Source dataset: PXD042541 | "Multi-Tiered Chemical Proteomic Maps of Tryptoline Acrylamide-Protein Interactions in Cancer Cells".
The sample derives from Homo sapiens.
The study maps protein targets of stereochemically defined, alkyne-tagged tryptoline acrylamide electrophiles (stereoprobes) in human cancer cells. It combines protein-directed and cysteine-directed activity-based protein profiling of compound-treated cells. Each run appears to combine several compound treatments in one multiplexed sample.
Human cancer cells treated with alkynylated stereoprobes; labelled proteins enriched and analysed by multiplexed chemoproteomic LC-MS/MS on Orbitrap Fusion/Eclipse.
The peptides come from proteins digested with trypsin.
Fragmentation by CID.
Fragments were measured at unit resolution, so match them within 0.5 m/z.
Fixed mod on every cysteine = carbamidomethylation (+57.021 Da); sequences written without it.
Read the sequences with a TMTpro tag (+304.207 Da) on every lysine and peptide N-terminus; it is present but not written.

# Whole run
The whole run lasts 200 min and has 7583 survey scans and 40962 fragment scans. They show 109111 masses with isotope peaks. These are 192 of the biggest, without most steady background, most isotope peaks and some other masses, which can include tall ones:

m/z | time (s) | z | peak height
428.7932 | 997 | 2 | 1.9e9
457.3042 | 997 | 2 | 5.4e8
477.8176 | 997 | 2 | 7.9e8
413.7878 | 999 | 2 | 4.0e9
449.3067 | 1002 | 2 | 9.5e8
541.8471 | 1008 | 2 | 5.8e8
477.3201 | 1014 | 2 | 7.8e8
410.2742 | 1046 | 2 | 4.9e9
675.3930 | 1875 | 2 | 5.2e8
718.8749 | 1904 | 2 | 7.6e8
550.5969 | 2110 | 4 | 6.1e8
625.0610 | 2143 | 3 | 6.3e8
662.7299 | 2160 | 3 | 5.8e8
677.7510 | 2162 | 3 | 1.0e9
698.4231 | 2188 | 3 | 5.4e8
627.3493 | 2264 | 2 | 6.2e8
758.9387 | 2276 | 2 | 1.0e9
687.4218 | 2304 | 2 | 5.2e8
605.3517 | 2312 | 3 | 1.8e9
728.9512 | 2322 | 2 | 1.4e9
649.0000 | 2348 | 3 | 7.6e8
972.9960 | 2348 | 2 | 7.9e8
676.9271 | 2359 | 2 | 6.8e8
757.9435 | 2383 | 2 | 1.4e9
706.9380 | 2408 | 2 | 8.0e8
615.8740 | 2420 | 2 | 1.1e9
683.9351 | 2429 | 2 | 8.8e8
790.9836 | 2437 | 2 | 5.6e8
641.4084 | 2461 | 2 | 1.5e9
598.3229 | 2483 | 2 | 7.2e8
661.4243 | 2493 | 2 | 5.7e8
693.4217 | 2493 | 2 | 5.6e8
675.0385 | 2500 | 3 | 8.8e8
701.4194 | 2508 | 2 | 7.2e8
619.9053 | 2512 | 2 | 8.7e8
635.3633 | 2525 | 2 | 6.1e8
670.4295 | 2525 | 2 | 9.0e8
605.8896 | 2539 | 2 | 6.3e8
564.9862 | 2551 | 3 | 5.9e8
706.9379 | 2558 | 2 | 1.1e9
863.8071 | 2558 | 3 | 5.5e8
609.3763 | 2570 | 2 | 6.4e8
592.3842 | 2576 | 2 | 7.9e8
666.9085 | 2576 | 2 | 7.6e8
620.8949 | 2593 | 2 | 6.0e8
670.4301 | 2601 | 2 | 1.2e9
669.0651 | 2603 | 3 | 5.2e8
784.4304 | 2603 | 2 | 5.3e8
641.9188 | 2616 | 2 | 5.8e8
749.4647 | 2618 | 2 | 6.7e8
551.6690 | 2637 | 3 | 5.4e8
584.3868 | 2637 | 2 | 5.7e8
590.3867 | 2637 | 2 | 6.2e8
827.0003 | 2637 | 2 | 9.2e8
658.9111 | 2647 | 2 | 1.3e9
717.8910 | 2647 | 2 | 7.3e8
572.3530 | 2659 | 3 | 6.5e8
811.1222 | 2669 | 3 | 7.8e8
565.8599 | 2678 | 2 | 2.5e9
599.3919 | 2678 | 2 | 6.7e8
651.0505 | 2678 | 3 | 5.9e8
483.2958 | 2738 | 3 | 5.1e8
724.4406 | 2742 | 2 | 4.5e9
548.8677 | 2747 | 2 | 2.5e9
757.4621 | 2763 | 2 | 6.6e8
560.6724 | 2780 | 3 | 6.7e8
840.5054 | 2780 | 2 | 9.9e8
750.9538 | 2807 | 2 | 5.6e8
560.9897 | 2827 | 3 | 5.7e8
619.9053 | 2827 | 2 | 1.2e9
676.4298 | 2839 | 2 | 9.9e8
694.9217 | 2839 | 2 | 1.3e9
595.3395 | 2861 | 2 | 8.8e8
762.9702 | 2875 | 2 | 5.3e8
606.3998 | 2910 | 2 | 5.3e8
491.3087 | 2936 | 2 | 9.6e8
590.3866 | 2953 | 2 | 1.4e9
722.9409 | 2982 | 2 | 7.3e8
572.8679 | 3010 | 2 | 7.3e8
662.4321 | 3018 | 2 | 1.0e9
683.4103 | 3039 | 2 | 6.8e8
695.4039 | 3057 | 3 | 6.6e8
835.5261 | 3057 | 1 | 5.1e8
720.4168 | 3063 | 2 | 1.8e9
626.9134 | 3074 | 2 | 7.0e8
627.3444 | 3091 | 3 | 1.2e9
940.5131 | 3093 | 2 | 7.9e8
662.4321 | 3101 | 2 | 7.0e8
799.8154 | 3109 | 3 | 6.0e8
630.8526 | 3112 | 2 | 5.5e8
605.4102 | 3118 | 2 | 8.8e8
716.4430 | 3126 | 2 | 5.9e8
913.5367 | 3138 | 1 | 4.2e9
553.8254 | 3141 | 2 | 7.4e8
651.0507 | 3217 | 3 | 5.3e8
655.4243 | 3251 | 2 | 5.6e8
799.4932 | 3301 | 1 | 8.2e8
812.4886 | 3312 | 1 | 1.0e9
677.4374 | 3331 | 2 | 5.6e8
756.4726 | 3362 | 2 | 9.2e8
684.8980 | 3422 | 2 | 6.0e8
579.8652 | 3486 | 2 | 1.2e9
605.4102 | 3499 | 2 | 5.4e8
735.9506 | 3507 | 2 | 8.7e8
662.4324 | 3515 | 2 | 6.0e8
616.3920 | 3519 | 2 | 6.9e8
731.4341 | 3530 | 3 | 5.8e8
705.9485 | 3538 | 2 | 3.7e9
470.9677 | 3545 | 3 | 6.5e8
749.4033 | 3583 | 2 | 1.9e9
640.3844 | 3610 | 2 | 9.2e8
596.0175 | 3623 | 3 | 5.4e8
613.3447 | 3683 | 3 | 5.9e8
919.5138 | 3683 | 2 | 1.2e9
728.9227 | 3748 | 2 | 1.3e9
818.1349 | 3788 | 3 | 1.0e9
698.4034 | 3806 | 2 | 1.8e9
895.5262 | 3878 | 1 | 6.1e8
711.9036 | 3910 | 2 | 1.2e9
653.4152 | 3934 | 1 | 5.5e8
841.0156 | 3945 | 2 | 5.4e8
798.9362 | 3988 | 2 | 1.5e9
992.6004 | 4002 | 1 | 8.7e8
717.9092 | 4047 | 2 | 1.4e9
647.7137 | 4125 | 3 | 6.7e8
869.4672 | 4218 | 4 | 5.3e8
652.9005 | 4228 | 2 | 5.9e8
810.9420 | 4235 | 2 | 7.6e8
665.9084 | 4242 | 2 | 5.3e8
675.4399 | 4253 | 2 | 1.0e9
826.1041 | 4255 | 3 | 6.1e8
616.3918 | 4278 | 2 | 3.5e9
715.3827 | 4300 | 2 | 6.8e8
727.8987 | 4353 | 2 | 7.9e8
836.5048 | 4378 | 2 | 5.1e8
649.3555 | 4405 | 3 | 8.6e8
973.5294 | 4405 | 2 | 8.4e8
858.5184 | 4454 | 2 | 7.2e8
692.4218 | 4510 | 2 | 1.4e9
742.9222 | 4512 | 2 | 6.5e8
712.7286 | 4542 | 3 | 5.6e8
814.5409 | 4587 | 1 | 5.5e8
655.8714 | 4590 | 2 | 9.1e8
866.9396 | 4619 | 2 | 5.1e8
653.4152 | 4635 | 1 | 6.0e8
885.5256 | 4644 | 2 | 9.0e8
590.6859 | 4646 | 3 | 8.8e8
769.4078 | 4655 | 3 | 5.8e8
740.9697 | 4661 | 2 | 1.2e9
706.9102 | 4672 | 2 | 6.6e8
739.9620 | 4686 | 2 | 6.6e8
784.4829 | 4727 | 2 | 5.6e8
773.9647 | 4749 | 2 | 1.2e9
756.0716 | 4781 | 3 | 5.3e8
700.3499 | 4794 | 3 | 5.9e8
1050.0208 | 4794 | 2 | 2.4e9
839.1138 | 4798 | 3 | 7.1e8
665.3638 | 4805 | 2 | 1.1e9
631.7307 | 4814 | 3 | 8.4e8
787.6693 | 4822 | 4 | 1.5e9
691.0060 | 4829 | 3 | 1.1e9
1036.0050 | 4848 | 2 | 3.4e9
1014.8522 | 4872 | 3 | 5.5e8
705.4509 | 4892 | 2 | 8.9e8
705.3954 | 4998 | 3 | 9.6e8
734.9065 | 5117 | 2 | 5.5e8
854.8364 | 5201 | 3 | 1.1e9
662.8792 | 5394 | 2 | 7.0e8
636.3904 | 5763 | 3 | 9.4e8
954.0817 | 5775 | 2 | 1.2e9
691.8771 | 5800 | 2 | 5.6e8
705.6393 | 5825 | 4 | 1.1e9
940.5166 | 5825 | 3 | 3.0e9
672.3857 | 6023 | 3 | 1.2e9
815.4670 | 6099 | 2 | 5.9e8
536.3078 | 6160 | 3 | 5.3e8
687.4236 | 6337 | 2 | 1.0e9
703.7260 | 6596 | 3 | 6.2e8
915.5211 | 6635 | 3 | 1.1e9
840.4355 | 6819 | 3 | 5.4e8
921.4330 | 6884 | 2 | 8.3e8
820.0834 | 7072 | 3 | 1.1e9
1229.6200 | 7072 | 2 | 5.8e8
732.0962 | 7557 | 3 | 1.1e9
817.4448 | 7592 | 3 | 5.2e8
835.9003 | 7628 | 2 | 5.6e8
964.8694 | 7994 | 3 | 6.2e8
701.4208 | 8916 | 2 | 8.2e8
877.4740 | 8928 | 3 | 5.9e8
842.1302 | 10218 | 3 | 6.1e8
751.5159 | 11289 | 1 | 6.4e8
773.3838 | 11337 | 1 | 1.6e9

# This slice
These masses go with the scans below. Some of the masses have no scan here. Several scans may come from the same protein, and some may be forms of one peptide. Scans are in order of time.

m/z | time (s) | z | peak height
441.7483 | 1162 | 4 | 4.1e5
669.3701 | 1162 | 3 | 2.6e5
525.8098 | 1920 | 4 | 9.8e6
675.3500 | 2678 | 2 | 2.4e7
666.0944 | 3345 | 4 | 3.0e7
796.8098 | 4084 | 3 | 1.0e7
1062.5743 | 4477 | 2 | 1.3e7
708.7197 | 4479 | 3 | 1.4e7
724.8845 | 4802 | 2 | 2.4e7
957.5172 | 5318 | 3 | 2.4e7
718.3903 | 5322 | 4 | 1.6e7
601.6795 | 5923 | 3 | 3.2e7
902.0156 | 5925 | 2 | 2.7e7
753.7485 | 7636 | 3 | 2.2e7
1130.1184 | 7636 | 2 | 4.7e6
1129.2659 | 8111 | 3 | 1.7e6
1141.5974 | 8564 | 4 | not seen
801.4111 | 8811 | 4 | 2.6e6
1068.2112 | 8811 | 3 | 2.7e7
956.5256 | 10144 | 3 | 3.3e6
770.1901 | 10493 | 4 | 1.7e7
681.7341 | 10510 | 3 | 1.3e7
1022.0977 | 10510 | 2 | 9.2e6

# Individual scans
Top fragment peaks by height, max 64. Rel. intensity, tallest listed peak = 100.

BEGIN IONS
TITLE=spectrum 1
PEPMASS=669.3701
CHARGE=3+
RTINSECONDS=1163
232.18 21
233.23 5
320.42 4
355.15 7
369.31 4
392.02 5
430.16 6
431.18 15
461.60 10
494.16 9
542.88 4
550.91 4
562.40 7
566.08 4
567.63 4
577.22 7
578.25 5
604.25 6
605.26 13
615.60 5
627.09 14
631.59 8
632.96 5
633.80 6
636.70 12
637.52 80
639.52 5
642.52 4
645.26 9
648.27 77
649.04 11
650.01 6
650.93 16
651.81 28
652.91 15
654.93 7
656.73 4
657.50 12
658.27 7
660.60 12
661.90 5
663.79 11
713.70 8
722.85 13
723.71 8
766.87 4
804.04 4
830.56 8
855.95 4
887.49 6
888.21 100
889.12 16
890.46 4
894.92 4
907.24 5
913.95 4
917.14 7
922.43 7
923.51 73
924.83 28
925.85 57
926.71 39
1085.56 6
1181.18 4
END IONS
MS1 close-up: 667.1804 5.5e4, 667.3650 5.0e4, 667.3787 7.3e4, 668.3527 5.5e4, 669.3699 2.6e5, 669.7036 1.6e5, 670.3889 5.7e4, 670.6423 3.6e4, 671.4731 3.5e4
Ion assignments:
- 232.18: y2
- 562.40: y6
- 922.43: y10
- 1085.56: y11
- 369.31: b1++
- 722.85: b8++
- 830.56: b11++
- 888.21: b12++
- 461.60: y10++ or b3++
- 663.79: precursor-H2O+++
ID: KLAYSGSESGADGR
ID confidence: 95%
Other contenders: none close
Protein: Uncharacterized protein KIAA0930 (KIAA0930, Q6ICG6)

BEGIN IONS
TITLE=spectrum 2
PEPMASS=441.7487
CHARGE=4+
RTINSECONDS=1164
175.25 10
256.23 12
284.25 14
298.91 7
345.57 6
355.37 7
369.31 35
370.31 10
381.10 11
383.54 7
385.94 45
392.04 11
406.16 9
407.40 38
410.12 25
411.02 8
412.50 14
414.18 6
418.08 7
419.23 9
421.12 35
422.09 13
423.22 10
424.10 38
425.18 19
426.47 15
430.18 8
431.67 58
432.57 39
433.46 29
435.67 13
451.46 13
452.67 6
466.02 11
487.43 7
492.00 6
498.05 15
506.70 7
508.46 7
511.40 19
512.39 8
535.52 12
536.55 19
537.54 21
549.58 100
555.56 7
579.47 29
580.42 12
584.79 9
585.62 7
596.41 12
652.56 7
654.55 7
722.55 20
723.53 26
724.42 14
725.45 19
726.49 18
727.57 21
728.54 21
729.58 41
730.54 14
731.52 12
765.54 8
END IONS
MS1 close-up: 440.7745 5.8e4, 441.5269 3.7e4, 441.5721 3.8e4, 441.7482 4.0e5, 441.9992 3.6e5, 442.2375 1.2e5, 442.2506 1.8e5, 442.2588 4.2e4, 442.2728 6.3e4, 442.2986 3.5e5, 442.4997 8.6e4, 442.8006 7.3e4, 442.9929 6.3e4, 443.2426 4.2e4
Ion assignments:
- 175.25: y1
- 369.31: y3
- 596.41: y5
- 298.91: y5++
- 392.04: y6++
- 498.05: y8++
- 555.56: y9++
- 652.56: y11++
- 385.94: b4++
- 492.00: b6++
- 584.79: b7++
- 370.31: y3 13C
ID: RPPDDPWARPPR
ID confidence: 95%
Other contenders: none close
Protein: Probable ribonuclease ZC3H12D (ZC3H12D, A2A288)

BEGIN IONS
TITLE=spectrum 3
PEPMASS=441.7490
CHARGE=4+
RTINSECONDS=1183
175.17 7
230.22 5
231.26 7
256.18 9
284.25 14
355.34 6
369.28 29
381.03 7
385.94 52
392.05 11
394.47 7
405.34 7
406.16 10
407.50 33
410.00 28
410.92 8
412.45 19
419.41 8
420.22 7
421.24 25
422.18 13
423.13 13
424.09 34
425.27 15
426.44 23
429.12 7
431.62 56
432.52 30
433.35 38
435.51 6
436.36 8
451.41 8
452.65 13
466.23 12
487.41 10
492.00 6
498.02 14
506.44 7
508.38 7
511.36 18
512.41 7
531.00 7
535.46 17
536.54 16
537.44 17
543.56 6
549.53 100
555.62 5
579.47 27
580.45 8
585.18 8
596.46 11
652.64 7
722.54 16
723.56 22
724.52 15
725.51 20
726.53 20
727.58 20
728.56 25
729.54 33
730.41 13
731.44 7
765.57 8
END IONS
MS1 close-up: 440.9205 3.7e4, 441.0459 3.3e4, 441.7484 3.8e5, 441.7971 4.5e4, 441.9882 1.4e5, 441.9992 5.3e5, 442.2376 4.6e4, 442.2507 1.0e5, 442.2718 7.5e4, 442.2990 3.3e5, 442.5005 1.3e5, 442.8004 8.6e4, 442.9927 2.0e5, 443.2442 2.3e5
The same precursor as scan 2 and at about the same time. The peaks in common include scan 2's b4++, b6++, b7++, y1, y3, y5, y6++ and y8++.
Ion assignments:
- 175.17: y1
- 369.28: y3
- 596.46: y5
- 392.05: y6++
- 498.02: y8++
- 231.26: b1++
- 385.94: b4++
- 492.00: b6++
- 585.18: b7++
- 508.38: y4-NH3
- 433.35: a1
ID: RPPDDPWARPPR
ID confidence: 90%
Other contenders: none close
Protein: Probable ribonuclease ZC3H12D (ZC3H12D, A2A288)

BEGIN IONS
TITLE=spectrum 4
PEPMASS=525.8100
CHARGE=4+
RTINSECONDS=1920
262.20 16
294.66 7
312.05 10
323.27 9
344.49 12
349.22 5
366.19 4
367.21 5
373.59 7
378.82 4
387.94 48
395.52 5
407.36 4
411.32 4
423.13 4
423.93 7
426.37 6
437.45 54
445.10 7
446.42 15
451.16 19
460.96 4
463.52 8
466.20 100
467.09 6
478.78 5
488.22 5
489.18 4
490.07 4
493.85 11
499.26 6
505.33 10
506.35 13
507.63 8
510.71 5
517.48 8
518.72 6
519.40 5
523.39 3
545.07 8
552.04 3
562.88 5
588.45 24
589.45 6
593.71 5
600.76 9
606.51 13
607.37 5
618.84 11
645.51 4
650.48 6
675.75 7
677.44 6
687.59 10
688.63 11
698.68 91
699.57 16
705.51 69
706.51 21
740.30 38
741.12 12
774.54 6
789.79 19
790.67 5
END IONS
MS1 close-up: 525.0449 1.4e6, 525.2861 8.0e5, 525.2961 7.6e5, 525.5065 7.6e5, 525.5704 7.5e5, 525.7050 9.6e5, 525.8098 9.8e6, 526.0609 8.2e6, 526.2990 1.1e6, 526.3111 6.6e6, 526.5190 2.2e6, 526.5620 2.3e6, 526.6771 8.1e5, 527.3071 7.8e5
Ion assignments:
- 523.39: y5
- 262.20: y5++
- 698.68: y10++
- 466.20: y10+++
- 519.40: b2
- 606.51: b3
- 705.51: b4
- 740.30: b8++
- 789.79: b9++
- 505.33: y5-H2O
- 588.45: b3-H2O
- 589.45: b3-H2O 13C
- 607.37: b3 13C
- 706.51: b4 13C
ID: TLSVPDKEVPGHGR
ID confidence: 99%
Other contenders: none close
Protein: Holliday junction recognition protein (HJURP, Q8NCD3)

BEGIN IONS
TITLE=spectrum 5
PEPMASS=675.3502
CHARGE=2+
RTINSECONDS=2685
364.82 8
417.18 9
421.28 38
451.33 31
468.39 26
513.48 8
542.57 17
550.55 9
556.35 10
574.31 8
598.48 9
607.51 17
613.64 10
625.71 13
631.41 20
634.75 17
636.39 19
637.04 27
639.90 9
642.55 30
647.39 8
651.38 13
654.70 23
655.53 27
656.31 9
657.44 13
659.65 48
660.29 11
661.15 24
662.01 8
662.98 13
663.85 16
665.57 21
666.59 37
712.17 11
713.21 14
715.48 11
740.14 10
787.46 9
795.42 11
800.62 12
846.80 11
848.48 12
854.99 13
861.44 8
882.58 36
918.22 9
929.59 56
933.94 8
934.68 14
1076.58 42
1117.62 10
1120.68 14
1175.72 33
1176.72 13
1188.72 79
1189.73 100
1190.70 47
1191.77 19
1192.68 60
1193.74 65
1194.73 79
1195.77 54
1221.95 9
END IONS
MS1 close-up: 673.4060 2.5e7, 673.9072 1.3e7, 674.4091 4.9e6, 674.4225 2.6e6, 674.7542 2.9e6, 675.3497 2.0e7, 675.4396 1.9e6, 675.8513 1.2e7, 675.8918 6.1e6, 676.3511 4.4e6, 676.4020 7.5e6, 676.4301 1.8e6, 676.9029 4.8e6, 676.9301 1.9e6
Ion assignments:
- 421.28: y3
- 550.55: y4
- 795.42: y6
- 882.58: y7
- 468.39: b1
- 800.62: b4
- 929.59: b5
- 1076.58: b6
- 1175.72: b7
- 651.38: b3-H2O
- 666.59: precursor-H2O++
- 1176.72: b7 13C
ID: YSNMEFVR
ID confidence: 99%
Other contenders: none close
Protein: Uncharacterized protein KIAA0930 (KIAA0930, Q6ICG6)

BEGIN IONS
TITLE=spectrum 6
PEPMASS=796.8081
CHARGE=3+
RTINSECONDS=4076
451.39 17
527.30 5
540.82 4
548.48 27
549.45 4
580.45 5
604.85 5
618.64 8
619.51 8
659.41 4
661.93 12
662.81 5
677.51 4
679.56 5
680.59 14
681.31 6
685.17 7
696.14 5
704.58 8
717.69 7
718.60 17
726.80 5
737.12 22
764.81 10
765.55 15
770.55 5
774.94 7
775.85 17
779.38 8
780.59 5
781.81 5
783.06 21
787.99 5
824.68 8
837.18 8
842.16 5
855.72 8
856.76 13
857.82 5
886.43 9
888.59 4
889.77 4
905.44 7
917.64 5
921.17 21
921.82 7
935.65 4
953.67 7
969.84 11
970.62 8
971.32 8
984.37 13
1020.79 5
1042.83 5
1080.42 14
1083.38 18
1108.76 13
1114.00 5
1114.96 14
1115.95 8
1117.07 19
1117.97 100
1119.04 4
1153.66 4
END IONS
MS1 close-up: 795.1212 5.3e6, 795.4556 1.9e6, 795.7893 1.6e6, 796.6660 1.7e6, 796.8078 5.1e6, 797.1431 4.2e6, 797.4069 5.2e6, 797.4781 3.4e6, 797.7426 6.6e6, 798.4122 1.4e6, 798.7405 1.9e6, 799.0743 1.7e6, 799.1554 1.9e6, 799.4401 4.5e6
Ion assignments:
- 451.39: y1
- 548.48: y2
- 677.51: y3
- 824.68: y4
- 953.67: y5
- 775.85: y10++
- 661.93: b6++
- 718.60: b7++
- 783.06: b8++
- 856.76: b9++
- 921.17: b10++
- 969.84: b11++
- 935.65: y5-H2O
- 549.45: y2 13C
ID: KTEIQNIEFEPK
ID confidence: 99%
Other contenders: none close
Protein: E3 ubiquitin-protein ligase SHPRH (SHPRH, Q149N8)

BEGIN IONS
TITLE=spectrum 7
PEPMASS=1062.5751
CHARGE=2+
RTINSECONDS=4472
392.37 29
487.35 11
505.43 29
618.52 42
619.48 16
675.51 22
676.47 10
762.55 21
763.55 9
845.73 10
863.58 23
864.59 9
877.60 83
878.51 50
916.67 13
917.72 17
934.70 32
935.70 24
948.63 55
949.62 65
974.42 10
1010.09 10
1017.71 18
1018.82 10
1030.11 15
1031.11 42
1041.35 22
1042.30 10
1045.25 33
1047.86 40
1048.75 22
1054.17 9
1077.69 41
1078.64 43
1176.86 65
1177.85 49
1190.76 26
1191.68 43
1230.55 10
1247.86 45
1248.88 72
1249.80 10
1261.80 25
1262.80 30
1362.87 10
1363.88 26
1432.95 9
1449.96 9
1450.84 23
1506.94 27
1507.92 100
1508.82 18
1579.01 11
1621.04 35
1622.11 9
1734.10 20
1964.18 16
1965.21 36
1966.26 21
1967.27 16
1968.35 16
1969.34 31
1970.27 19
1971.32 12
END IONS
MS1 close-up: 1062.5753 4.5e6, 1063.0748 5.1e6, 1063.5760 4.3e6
Ion assignments:
- 877.60: y8
- 948.63: y9
- 1077.69: y10
- 1190.76: y11
- 1261.80: y12
- 1362.87: y13
- 1449.96: y14
- 1506.94: y15
- 392.37: b1
- 618.52: b3
- 863.58: b6
- 934.70: b7
- 1047.86: b8
- 1176.86: b9
- 1247.86: b10
- 845.73: b6-H2O
- 916.67: b7-H2O
- 917.72: b7-NH3
- 487.35: y4-H2O or b2-H2O
- 505.43: y4 or b2
- 675.51: b4 or y6-H2O
- 762.55: b5 or y7-H2O
- 619.48: b3 13C
- 864.59: b6 13C
- 878.51: y8 13C
- 935.70: b7 13C
- 1048.75: b8 13C
- 1177.85: b9 13C
ID: SLLGSTAIEAPSSTCVAR
ID confidence: 99%
Other contenders: none close
Protein: Holliday junction recognition protein (HJURP, Q8NCD3)

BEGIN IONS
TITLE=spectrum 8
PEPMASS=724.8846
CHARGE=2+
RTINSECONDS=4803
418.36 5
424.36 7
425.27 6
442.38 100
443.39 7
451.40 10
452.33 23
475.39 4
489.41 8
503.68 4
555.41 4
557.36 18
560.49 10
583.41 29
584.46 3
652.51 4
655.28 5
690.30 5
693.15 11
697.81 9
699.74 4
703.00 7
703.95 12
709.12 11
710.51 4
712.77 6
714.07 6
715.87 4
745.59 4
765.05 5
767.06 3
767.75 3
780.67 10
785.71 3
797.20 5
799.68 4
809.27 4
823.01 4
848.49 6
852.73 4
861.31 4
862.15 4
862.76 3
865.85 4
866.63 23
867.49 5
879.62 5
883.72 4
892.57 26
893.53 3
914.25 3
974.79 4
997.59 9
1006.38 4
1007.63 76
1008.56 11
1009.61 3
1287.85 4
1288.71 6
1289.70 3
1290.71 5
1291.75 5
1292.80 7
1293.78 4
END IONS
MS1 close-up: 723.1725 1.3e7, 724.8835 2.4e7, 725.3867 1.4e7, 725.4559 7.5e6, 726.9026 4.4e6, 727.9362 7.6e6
Ion assignments:
- 442.38: y4
- 557.36: y5
- 866.63: y8
- 997.59: y9
- 452.33: b1
- 583.41: b2
- 892.57: b5
- 1007.63: b6
- 848.49: y8-H2O
- 555.41: a2
- 652.51: a3
- 443.39: y4 13C
- 584.46: b2 13C
- 867.49: y8 13C
- 893.53: b5 13C
- 1008.56: b6 13C
ID: FMPPDDPLGR
ID confidence: 90%
Other contenders: none close
Protein: Probable ribonuclease ZC3H12D (ZC3H12D, A2A288) (or a close relative)

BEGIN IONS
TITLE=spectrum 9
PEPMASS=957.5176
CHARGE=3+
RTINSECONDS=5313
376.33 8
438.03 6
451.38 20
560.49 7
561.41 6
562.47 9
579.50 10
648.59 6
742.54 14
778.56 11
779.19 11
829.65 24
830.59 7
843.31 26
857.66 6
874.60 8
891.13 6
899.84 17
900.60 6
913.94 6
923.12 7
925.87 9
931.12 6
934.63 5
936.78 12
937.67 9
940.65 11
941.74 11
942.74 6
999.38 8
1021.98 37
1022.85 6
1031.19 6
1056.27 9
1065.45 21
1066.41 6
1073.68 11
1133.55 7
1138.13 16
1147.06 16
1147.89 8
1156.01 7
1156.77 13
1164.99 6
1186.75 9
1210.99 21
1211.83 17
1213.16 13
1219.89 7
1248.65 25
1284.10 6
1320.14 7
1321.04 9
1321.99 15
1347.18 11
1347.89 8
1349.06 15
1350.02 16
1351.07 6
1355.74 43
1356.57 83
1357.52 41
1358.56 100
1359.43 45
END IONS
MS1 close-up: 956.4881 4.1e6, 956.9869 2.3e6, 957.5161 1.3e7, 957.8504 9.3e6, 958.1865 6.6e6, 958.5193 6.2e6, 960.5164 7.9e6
Ion assignments:
- 451.38: y1
- 579.50: y2
- 742.54: y3
- 829.65: y4
- 1073.68: y6
- 1186.75: y7
- 999.38: y14++
- 1156.01: y17++
- 376.33: b1
- 560.49: b3
- 874.60: b6
- 438.03: b6++
- 648.59: b10++
- 778.56: b12++
- 843.31: b13++
- 899.84: b14++
- 1021.98: b16++
- 1065.45: b17++
- 1210.99: b19++
- 562.47: y2-NH3
- 940.65: y5-H2O
- 857.66: b6-NH3
- 1056.27: b17-H2O++
- 941.74: y13-H2O++ or y5-NH3
- 1147.06: b18++ or y17-H2O++
- 830.59: y4 13C
ID: AALGTRPPINMEELDESYQK
ID confidence: 99%
Other contenders: none close
Protein: Lymphokine-activated killer T-cell-originated protein kinase (PBK, Q96KB5)

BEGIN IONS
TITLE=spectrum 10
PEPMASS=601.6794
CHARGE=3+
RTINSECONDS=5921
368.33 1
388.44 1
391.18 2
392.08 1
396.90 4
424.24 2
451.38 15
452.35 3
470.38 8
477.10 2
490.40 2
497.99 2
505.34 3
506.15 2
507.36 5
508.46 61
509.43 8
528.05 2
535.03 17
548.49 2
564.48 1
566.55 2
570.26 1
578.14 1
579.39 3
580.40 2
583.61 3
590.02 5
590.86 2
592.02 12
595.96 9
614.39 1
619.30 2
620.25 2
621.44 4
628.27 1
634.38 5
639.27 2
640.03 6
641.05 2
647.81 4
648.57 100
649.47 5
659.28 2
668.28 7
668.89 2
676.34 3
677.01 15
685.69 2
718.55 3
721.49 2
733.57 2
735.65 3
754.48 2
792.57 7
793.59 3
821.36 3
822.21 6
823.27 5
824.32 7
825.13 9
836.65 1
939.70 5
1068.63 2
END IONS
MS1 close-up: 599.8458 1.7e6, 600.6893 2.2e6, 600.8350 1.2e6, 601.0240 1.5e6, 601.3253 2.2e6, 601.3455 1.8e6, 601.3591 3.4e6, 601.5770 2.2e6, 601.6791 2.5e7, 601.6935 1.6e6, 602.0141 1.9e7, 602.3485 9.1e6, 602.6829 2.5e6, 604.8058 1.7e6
Ion assignments:
- 451.38: y1
- 508.46: y2
- 621.44: y3
- 735.65: y4
- 505.34: b2
- 721.49: b4
- 792.57: b5
- 396.90: b5++
- 939.70: b6
- 470.38: b6++
- 535.03: b7++
- 592.02: b8++
- 648.57: b9++
- 677.01: b10++
- 718.55: y4-NH3
- 595.96: precursor-H2O+++
- 452.35: y1 13C
- 509.43: y2 13C
- 793.59: b5 13C
ID: SLSEAFENLGK
ID confidence: 99%
Other contenders: none close
Protein: Holliday junction recognition protein (HJURP, Q8NCD3)

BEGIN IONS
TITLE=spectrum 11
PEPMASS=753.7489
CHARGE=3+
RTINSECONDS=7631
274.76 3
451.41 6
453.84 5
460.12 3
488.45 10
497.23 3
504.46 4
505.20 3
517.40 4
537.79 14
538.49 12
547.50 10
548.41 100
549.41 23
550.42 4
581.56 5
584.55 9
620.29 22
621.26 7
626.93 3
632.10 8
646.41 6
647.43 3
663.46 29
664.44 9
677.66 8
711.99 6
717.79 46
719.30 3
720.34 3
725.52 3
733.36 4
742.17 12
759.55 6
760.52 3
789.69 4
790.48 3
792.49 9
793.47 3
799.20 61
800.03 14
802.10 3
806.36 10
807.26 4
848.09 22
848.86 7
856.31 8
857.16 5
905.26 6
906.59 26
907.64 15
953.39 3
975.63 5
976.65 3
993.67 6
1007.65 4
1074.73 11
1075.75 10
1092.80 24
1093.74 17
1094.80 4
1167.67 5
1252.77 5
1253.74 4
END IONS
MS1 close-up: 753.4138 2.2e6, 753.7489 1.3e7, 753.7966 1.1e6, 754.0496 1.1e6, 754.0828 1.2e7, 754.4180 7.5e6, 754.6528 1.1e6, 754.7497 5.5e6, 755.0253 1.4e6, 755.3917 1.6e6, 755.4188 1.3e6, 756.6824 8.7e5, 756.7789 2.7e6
Ion assignments:
- 451.41: y1
- 548.41: y2
- 274.76: y2++
- 663.46: y3
- 792.49: y4
- 1007.65: y6
- 504.46: y6++
- 1167.67: y7
- 584.55: y7++
- 517.40: b2
- 759.55: b4
- 993.67: b6
- 1092.80: b7
- 1252.77: b8
- 626.93: b8++
- 799.20: b11++
- 856.31: b12++
- 975.63: b6-H2O
- 1074.73: b7-H2O
- 537.79: b7-H2O++
- 725.52: b10-H2O++
- 906.59: b5 or y5
- 549.41: y2 13C
- 664.44: y3 13C
- 760.52: b4 13C
- 793.47: y4 13C
- 976.65: b6-H2O 13C
- 1093.74: b7 13C
- 1253.74: b8 13C
ID: VIELFSVCTNEDPK
ID confidence: 99%
Other contenders: none close
Protein: Lymphokine-activated killer T-cell-originated protein kinase (PBK, Q96KB5)

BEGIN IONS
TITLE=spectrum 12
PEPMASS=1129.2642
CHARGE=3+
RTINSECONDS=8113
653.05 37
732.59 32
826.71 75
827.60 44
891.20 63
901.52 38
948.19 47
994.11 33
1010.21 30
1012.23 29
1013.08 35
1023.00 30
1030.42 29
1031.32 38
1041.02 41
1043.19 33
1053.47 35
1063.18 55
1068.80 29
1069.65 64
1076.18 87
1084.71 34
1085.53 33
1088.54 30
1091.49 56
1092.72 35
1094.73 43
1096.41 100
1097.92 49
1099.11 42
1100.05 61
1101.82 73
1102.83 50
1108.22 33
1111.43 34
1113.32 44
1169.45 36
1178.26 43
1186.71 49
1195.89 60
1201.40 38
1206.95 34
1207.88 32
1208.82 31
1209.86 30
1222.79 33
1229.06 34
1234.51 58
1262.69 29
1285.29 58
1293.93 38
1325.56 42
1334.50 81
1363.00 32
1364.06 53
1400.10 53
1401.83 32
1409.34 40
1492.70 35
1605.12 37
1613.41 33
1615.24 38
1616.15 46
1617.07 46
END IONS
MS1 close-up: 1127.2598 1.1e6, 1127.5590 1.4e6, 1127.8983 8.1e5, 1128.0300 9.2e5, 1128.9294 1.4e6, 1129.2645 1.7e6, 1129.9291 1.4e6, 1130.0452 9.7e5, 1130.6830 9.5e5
Ion assignments:
- 901.52: y8
- 1101.82: y10
- 1041.02: y18++
- 1097.92: y19++
- 948.19: b12++
- 1012.23: b13++
- 1069.65: b14++
- 1186.71: b16++
- 1293.93: b18++
- 1400.10: b20++
- 1102.83: y10 13C
ID: GN(deam)GEKPLTMDEIENFSLTVNPLSDR
ID confidence: 40%
Other contenders: GNGEKPLTMDEIEN(deam)FSLTVNPLSDR [30%]; GNGEKPLTMDEIENFSLTVNPLSDR picked at isotope +1 [25%]
Protein: Protein DOP1A (DOP1A, Q5JWR5)

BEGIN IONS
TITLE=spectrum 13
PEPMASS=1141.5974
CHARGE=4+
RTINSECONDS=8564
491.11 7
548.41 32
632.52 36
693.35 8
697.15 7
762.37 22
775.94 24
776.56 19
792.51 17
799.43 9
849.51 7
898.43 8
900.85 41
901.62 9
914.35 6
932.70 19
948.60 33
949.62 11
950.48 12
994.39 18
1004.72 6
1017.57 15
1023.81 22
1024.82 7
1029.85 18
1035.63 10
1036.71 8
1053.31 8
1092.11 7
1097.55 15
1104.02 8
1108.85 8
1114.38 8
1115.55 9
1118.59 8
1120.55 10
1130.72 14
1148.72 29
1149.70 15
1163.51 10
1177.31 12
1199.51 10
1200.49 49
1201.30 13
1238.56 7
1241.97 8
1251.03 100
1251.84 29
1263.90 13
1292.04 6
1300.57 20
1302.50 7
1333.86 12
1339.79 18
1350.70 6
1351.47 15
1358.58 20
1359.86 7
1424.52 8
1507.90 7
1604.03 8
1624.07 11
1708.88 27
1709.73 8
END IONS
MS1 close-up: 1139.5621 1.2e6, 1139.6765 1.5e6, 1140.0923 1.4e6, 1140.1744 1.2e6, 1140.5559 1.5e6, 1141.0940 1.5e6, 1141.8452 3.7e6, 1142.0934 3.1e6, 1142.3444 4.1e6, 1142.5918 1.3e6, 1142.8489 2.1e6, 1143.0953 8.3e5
Ion assignments:
- 548.41: y2
- 491.11: y3++
- 1263.90: y5
- 632.52: y5++
- 697.15: y6++
- 775.94: y8++
- 914.35: y10++
- 994.39: y11++
- 1029.85: y12++
- 1200.49: y15++
- 1251.03: y16++
- 1300.57: y17++
- 1350.70: y18++
- 900.85: y18+++
- 1424.52: y19++
- 1177.31: y25+++
- 693.35: b3
- 792.51: b4
- 849.51: b5
- 948.60: b6
- 1035.63: b7
- 1148.72: b8
- 932.70: b14++
- 1241.97: y16-H2O++
- 1017.57: b7-H2O
- 1130.72: b8-H2O
- 1023.81: b16-H2O++
- 949.62: b6 13C
- 1036.71: b7 13C
- 1149.70: b8 13C
ID: ICDVGVSLPLDENM(ox)TVTDPEACYIGTEPWKPK
ID confidence: 99%
Other contenders: none close
Protein: Lymphokine-activated killer T-cell-originated protein kinase (PBK, Q96KB5)

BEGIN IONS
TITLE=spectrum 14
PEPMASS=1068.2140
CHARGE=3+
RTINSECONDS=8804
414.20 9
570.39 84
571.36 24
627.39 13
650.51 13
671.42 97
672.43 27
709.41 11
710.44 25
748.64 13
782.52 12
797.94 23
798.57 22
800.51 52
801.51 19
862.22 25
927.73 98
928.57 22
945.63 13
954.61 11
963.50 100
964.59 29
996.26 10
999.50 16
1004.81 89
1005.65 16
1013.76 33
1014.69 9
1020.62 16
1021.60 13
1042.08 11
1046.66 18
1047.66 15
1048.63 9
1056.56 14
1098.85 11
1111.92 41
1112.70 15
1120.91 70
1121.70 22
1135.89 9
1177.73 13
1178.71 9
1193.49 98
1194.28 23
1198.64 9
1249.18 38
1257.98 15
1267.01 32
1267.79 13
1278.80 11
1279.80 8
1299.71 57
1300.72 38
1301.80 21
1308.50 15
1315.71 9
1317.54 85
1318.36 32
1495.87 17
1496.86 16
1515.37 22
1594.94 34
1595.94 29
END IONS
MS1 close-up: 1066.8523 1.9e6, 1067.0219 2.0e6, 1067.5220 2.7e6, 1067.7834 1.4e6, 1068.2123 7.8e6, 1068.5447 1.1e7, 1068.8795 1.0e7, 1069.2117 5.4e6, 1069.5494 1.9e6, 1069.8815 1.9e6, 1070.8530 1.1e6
Ion assignments:
- 570.39: y5
- 671.42: y6
- 800.51: y7
- 963.50: y8
- 1177.73: y10
- 1278.80: y11
- 710.44: b3
- 954.61: b5
- 1299.71: b8
- 650.51: b8++
- 1495.87: b10
- 1594.94: b11
- 862.22: b12++
- 927.73: b13++
- 1013.76: b15++
- 1120.91: b17++
- 1267.01: b19++
- 1317.54: b20++
- 782.52: y7-H2O
- 1046.66: y9-H2O
- 1004.81: b15-H2O++
- 1198.64: b7 or y21++
- 571.36: y5 13C
- 672.43: y6 13C
- 801.51: y7 13C
- 964.59: y8 13C
- 1178.71: y10 13C
- 1279.80: y11 13C
- 1300.72: b8 13C
- 1496.86: b10 13C
- 1595.94: b11 13C
ID: YNQPFEDTPVVQMATLTYETPQGLR
ID confidence: 99%
Other contenders: none close
Protein: Holliday junction recognition protein (HJURP, Q8NCD3)

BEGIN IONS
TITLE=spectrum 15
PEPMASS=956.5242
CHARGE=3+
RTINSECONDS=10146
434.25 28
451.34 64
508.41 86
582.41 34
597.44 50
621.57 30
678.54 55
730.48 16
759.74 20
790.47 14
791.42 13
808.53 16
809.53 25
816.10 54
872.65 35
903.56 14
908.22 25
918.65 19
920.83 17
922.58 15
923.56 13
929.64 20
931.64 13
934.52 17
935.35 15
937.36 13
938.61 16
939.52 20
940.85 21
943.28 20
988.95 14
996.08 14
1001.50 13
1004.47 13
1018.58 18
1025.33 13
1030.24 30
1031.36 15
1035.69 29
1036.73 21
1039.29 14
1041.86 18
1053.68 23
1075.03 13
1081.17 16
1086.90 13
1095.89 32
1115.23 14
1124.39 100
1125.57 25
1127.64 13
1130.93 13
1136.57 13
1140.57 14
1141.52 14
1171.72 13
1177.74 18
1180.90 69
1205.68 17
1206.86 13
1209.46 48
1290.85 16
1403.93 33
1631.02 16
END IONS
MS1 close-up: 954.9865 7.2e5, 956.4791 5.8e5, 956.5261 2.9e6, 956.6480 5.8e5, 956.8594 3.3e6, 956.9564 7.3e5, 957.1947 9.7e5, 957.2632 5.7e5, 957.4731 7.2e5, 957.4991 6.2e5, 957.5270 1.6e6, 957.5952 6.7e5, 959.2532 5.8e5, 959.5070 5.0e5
Ion assignments:
- 451.34: y1
- 508.41: y2
- 621.57: y3
- 678.54: y4
- 809.53: y5
- 938.61: y6
- 1053.68: y7
- 1136.57: y20++
- 434.25: b1
- 597.44: b2
- 808.53: b4
- 1177.74: b8
- 1290.85: b9
- 1403.93: b10
- 759.74: b12++
- 1631.02: b13
- 816.10: b13++
- 872.65: b14++
- 908.22: b15++
- 1030.24: b17++
- 1095.89: b18++
- 1124.39: b19++
- 1180.90: b20++
- 1209.46: b21++
- 790.47: b4-H2O
- 934.52: b6-H2O
- 1115.23: b19-H2O++
- 1171.72: b20-H2O++
ID: EYPNSGPQLLGGILADEMGLGK
ID confidence: 99%
Other contenders: none close
Protein: E3 ubiquitin-protein ligase SHPRH (SHPRH, Q149N8)

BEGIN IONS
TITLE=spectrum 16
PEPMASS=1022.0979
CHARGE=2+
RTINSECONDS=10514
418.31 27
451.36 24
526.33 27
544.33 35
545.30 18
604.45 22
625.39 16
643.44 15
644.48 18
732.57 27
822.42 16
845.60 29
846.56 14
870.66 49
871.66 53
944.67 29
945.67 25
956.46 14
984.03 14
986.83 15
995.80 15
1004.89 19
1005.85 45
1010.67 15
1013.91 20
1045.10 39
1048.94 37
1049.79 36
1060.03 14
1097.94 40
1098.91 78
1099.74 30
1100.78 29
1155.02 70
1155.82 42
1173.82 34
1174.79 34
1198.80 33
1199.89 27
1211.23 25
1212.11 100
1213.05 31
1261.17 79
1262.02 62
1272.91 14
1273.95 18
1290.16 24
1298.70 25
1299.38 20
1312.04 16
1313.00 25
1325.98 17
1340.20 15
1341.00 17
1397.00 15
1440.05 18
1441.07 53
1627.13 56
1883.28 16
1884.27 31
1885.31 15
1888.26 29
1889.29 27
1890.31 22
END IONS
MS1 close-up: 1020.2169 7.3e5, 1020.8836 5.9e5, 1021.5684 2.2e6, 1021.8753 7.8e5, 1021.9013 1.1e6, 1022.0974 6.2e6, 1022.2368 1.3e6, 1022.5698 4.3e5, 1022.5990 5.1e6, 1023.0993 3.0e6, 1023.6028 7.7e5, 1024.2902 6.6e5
Ion assignments:
- 870.66: y7
- 1099.74: y9
- 1198.80: y10
- 1312.04: y11
- 1440.05: y13
- 418.31: b1
- 604.45: b3
- 732.57: b5
- 845.60: b6
- 944.67: b7
- 1173.82: b9
- 1272.91: b10
- 643.44: b4-H2O
- 644.48: b4-NH3
- 846.56: b6 13C
- 1199.89: y10 13C
ID: LGEGALVNDVLQELIR
ID confidence: 90%
Other contenders: none close
Protein: Probable ribonuclease ZC3H12D (ZC3H12D, A2A288)

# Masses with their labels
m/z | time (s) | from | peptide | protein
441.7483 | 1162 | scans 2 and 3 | RPPDDPWARPPR | ZC3H12D
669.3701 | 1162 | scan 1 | KLAYSGSESGADGR | KIAA0930
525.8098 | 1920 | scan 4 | TLSVPDKEVPGHGR | HJURP
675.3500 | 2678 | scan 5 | YSNMEFVR | KIAA0930
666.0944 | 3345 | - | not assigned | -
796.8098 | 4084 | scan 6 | KTEIQNIEFEPK | SHPRH
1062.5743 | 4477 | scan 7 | SLLGSTAIEAPSSTCVAR | HJURP
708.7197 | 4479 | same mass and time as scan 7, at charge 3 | SLLGSTAIEAPSSTCVAR | HJURP
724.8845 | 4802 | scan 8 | FMPPDDPLGR | ZC3H12D (or a close relative)
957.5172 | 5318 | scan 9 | AALGTRPPINMEELDESYQK | PBK
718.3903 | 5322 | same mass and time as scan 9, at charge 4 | AALGTRPPINMEELDESYQK | PBK
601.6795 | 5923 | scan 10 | SLSEAFENLGK | HJURP
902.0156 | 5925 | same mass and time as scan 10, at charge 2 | SLSEAFENLGK | HJURP
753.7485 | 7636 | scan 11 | VIELFSVCTNEDPK | PBK
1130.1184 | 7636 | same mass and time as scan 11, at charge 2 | VIELFSVCTNEDPK | PBK
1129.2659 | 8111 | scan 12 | GN(deam)GEKPLTMDEIENFSLTVNPLSDR (modification uncertain) | DOP1A
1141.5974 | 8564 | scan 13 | ICDVGVSLPLDENM(ox)TVTDPEACYIGTEPWKPK | PBK
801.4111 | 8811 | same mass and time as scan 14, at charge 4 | YNQPFEDTPVVQMATLTYETPQGLR | HJURP
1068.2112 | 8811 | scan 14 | YNQPFEDTPVVQMATLTYETPQGLR | HJURP
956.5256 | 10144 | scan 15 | EYPNSGPQLLGGILADEMGLGK | SHPRH
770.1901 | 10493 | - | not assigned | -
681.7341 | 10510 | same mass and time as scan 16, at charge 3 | LGEGALVNDVLQELIR | ZC3H12D
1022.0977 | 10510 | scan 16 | LGEGALVNDVLQELIR | ZC3H12D

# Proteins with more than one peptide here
- Scans 1 and 5: 2 peptides of Uncharacterized protein KIAA0930 (KIAA0930, Q6ICG6). These scans cover residues 58-71 and 237-244 of its 404 residues.
- Scans 2, 3, 8 and 16: 3 peptides of Probable ribonuclease ZC3H12D (ZC3H12D, A2A288). These scans cover residues 27-42, 228-237 and 431-442 of its 527 residues. 1 of the peptides could also come from a close relative.
- Scans 4, 7, 10 and 14: 4 peptides of Holliday junction recognition protein (HJURP, Q8NCD3). These scans cover residues 40-64, 496-506, 561-574 and 649-666 of its 748 residues.
- Scans 6 and 15: 2 peptides of E3 ubiquitin-protein ligase SHPRH (SHPRH, Q149N8). These scans cover residues 358-379 and 423-434 of its 1683 residues.
- Scans 9, 11 and 13: 3 peptides of Lymphokine-activated killer T-cell-originated protein kinase (PBK, Q96KB5). These scans cover residues 184-215 and 273-306 of its 322 residues.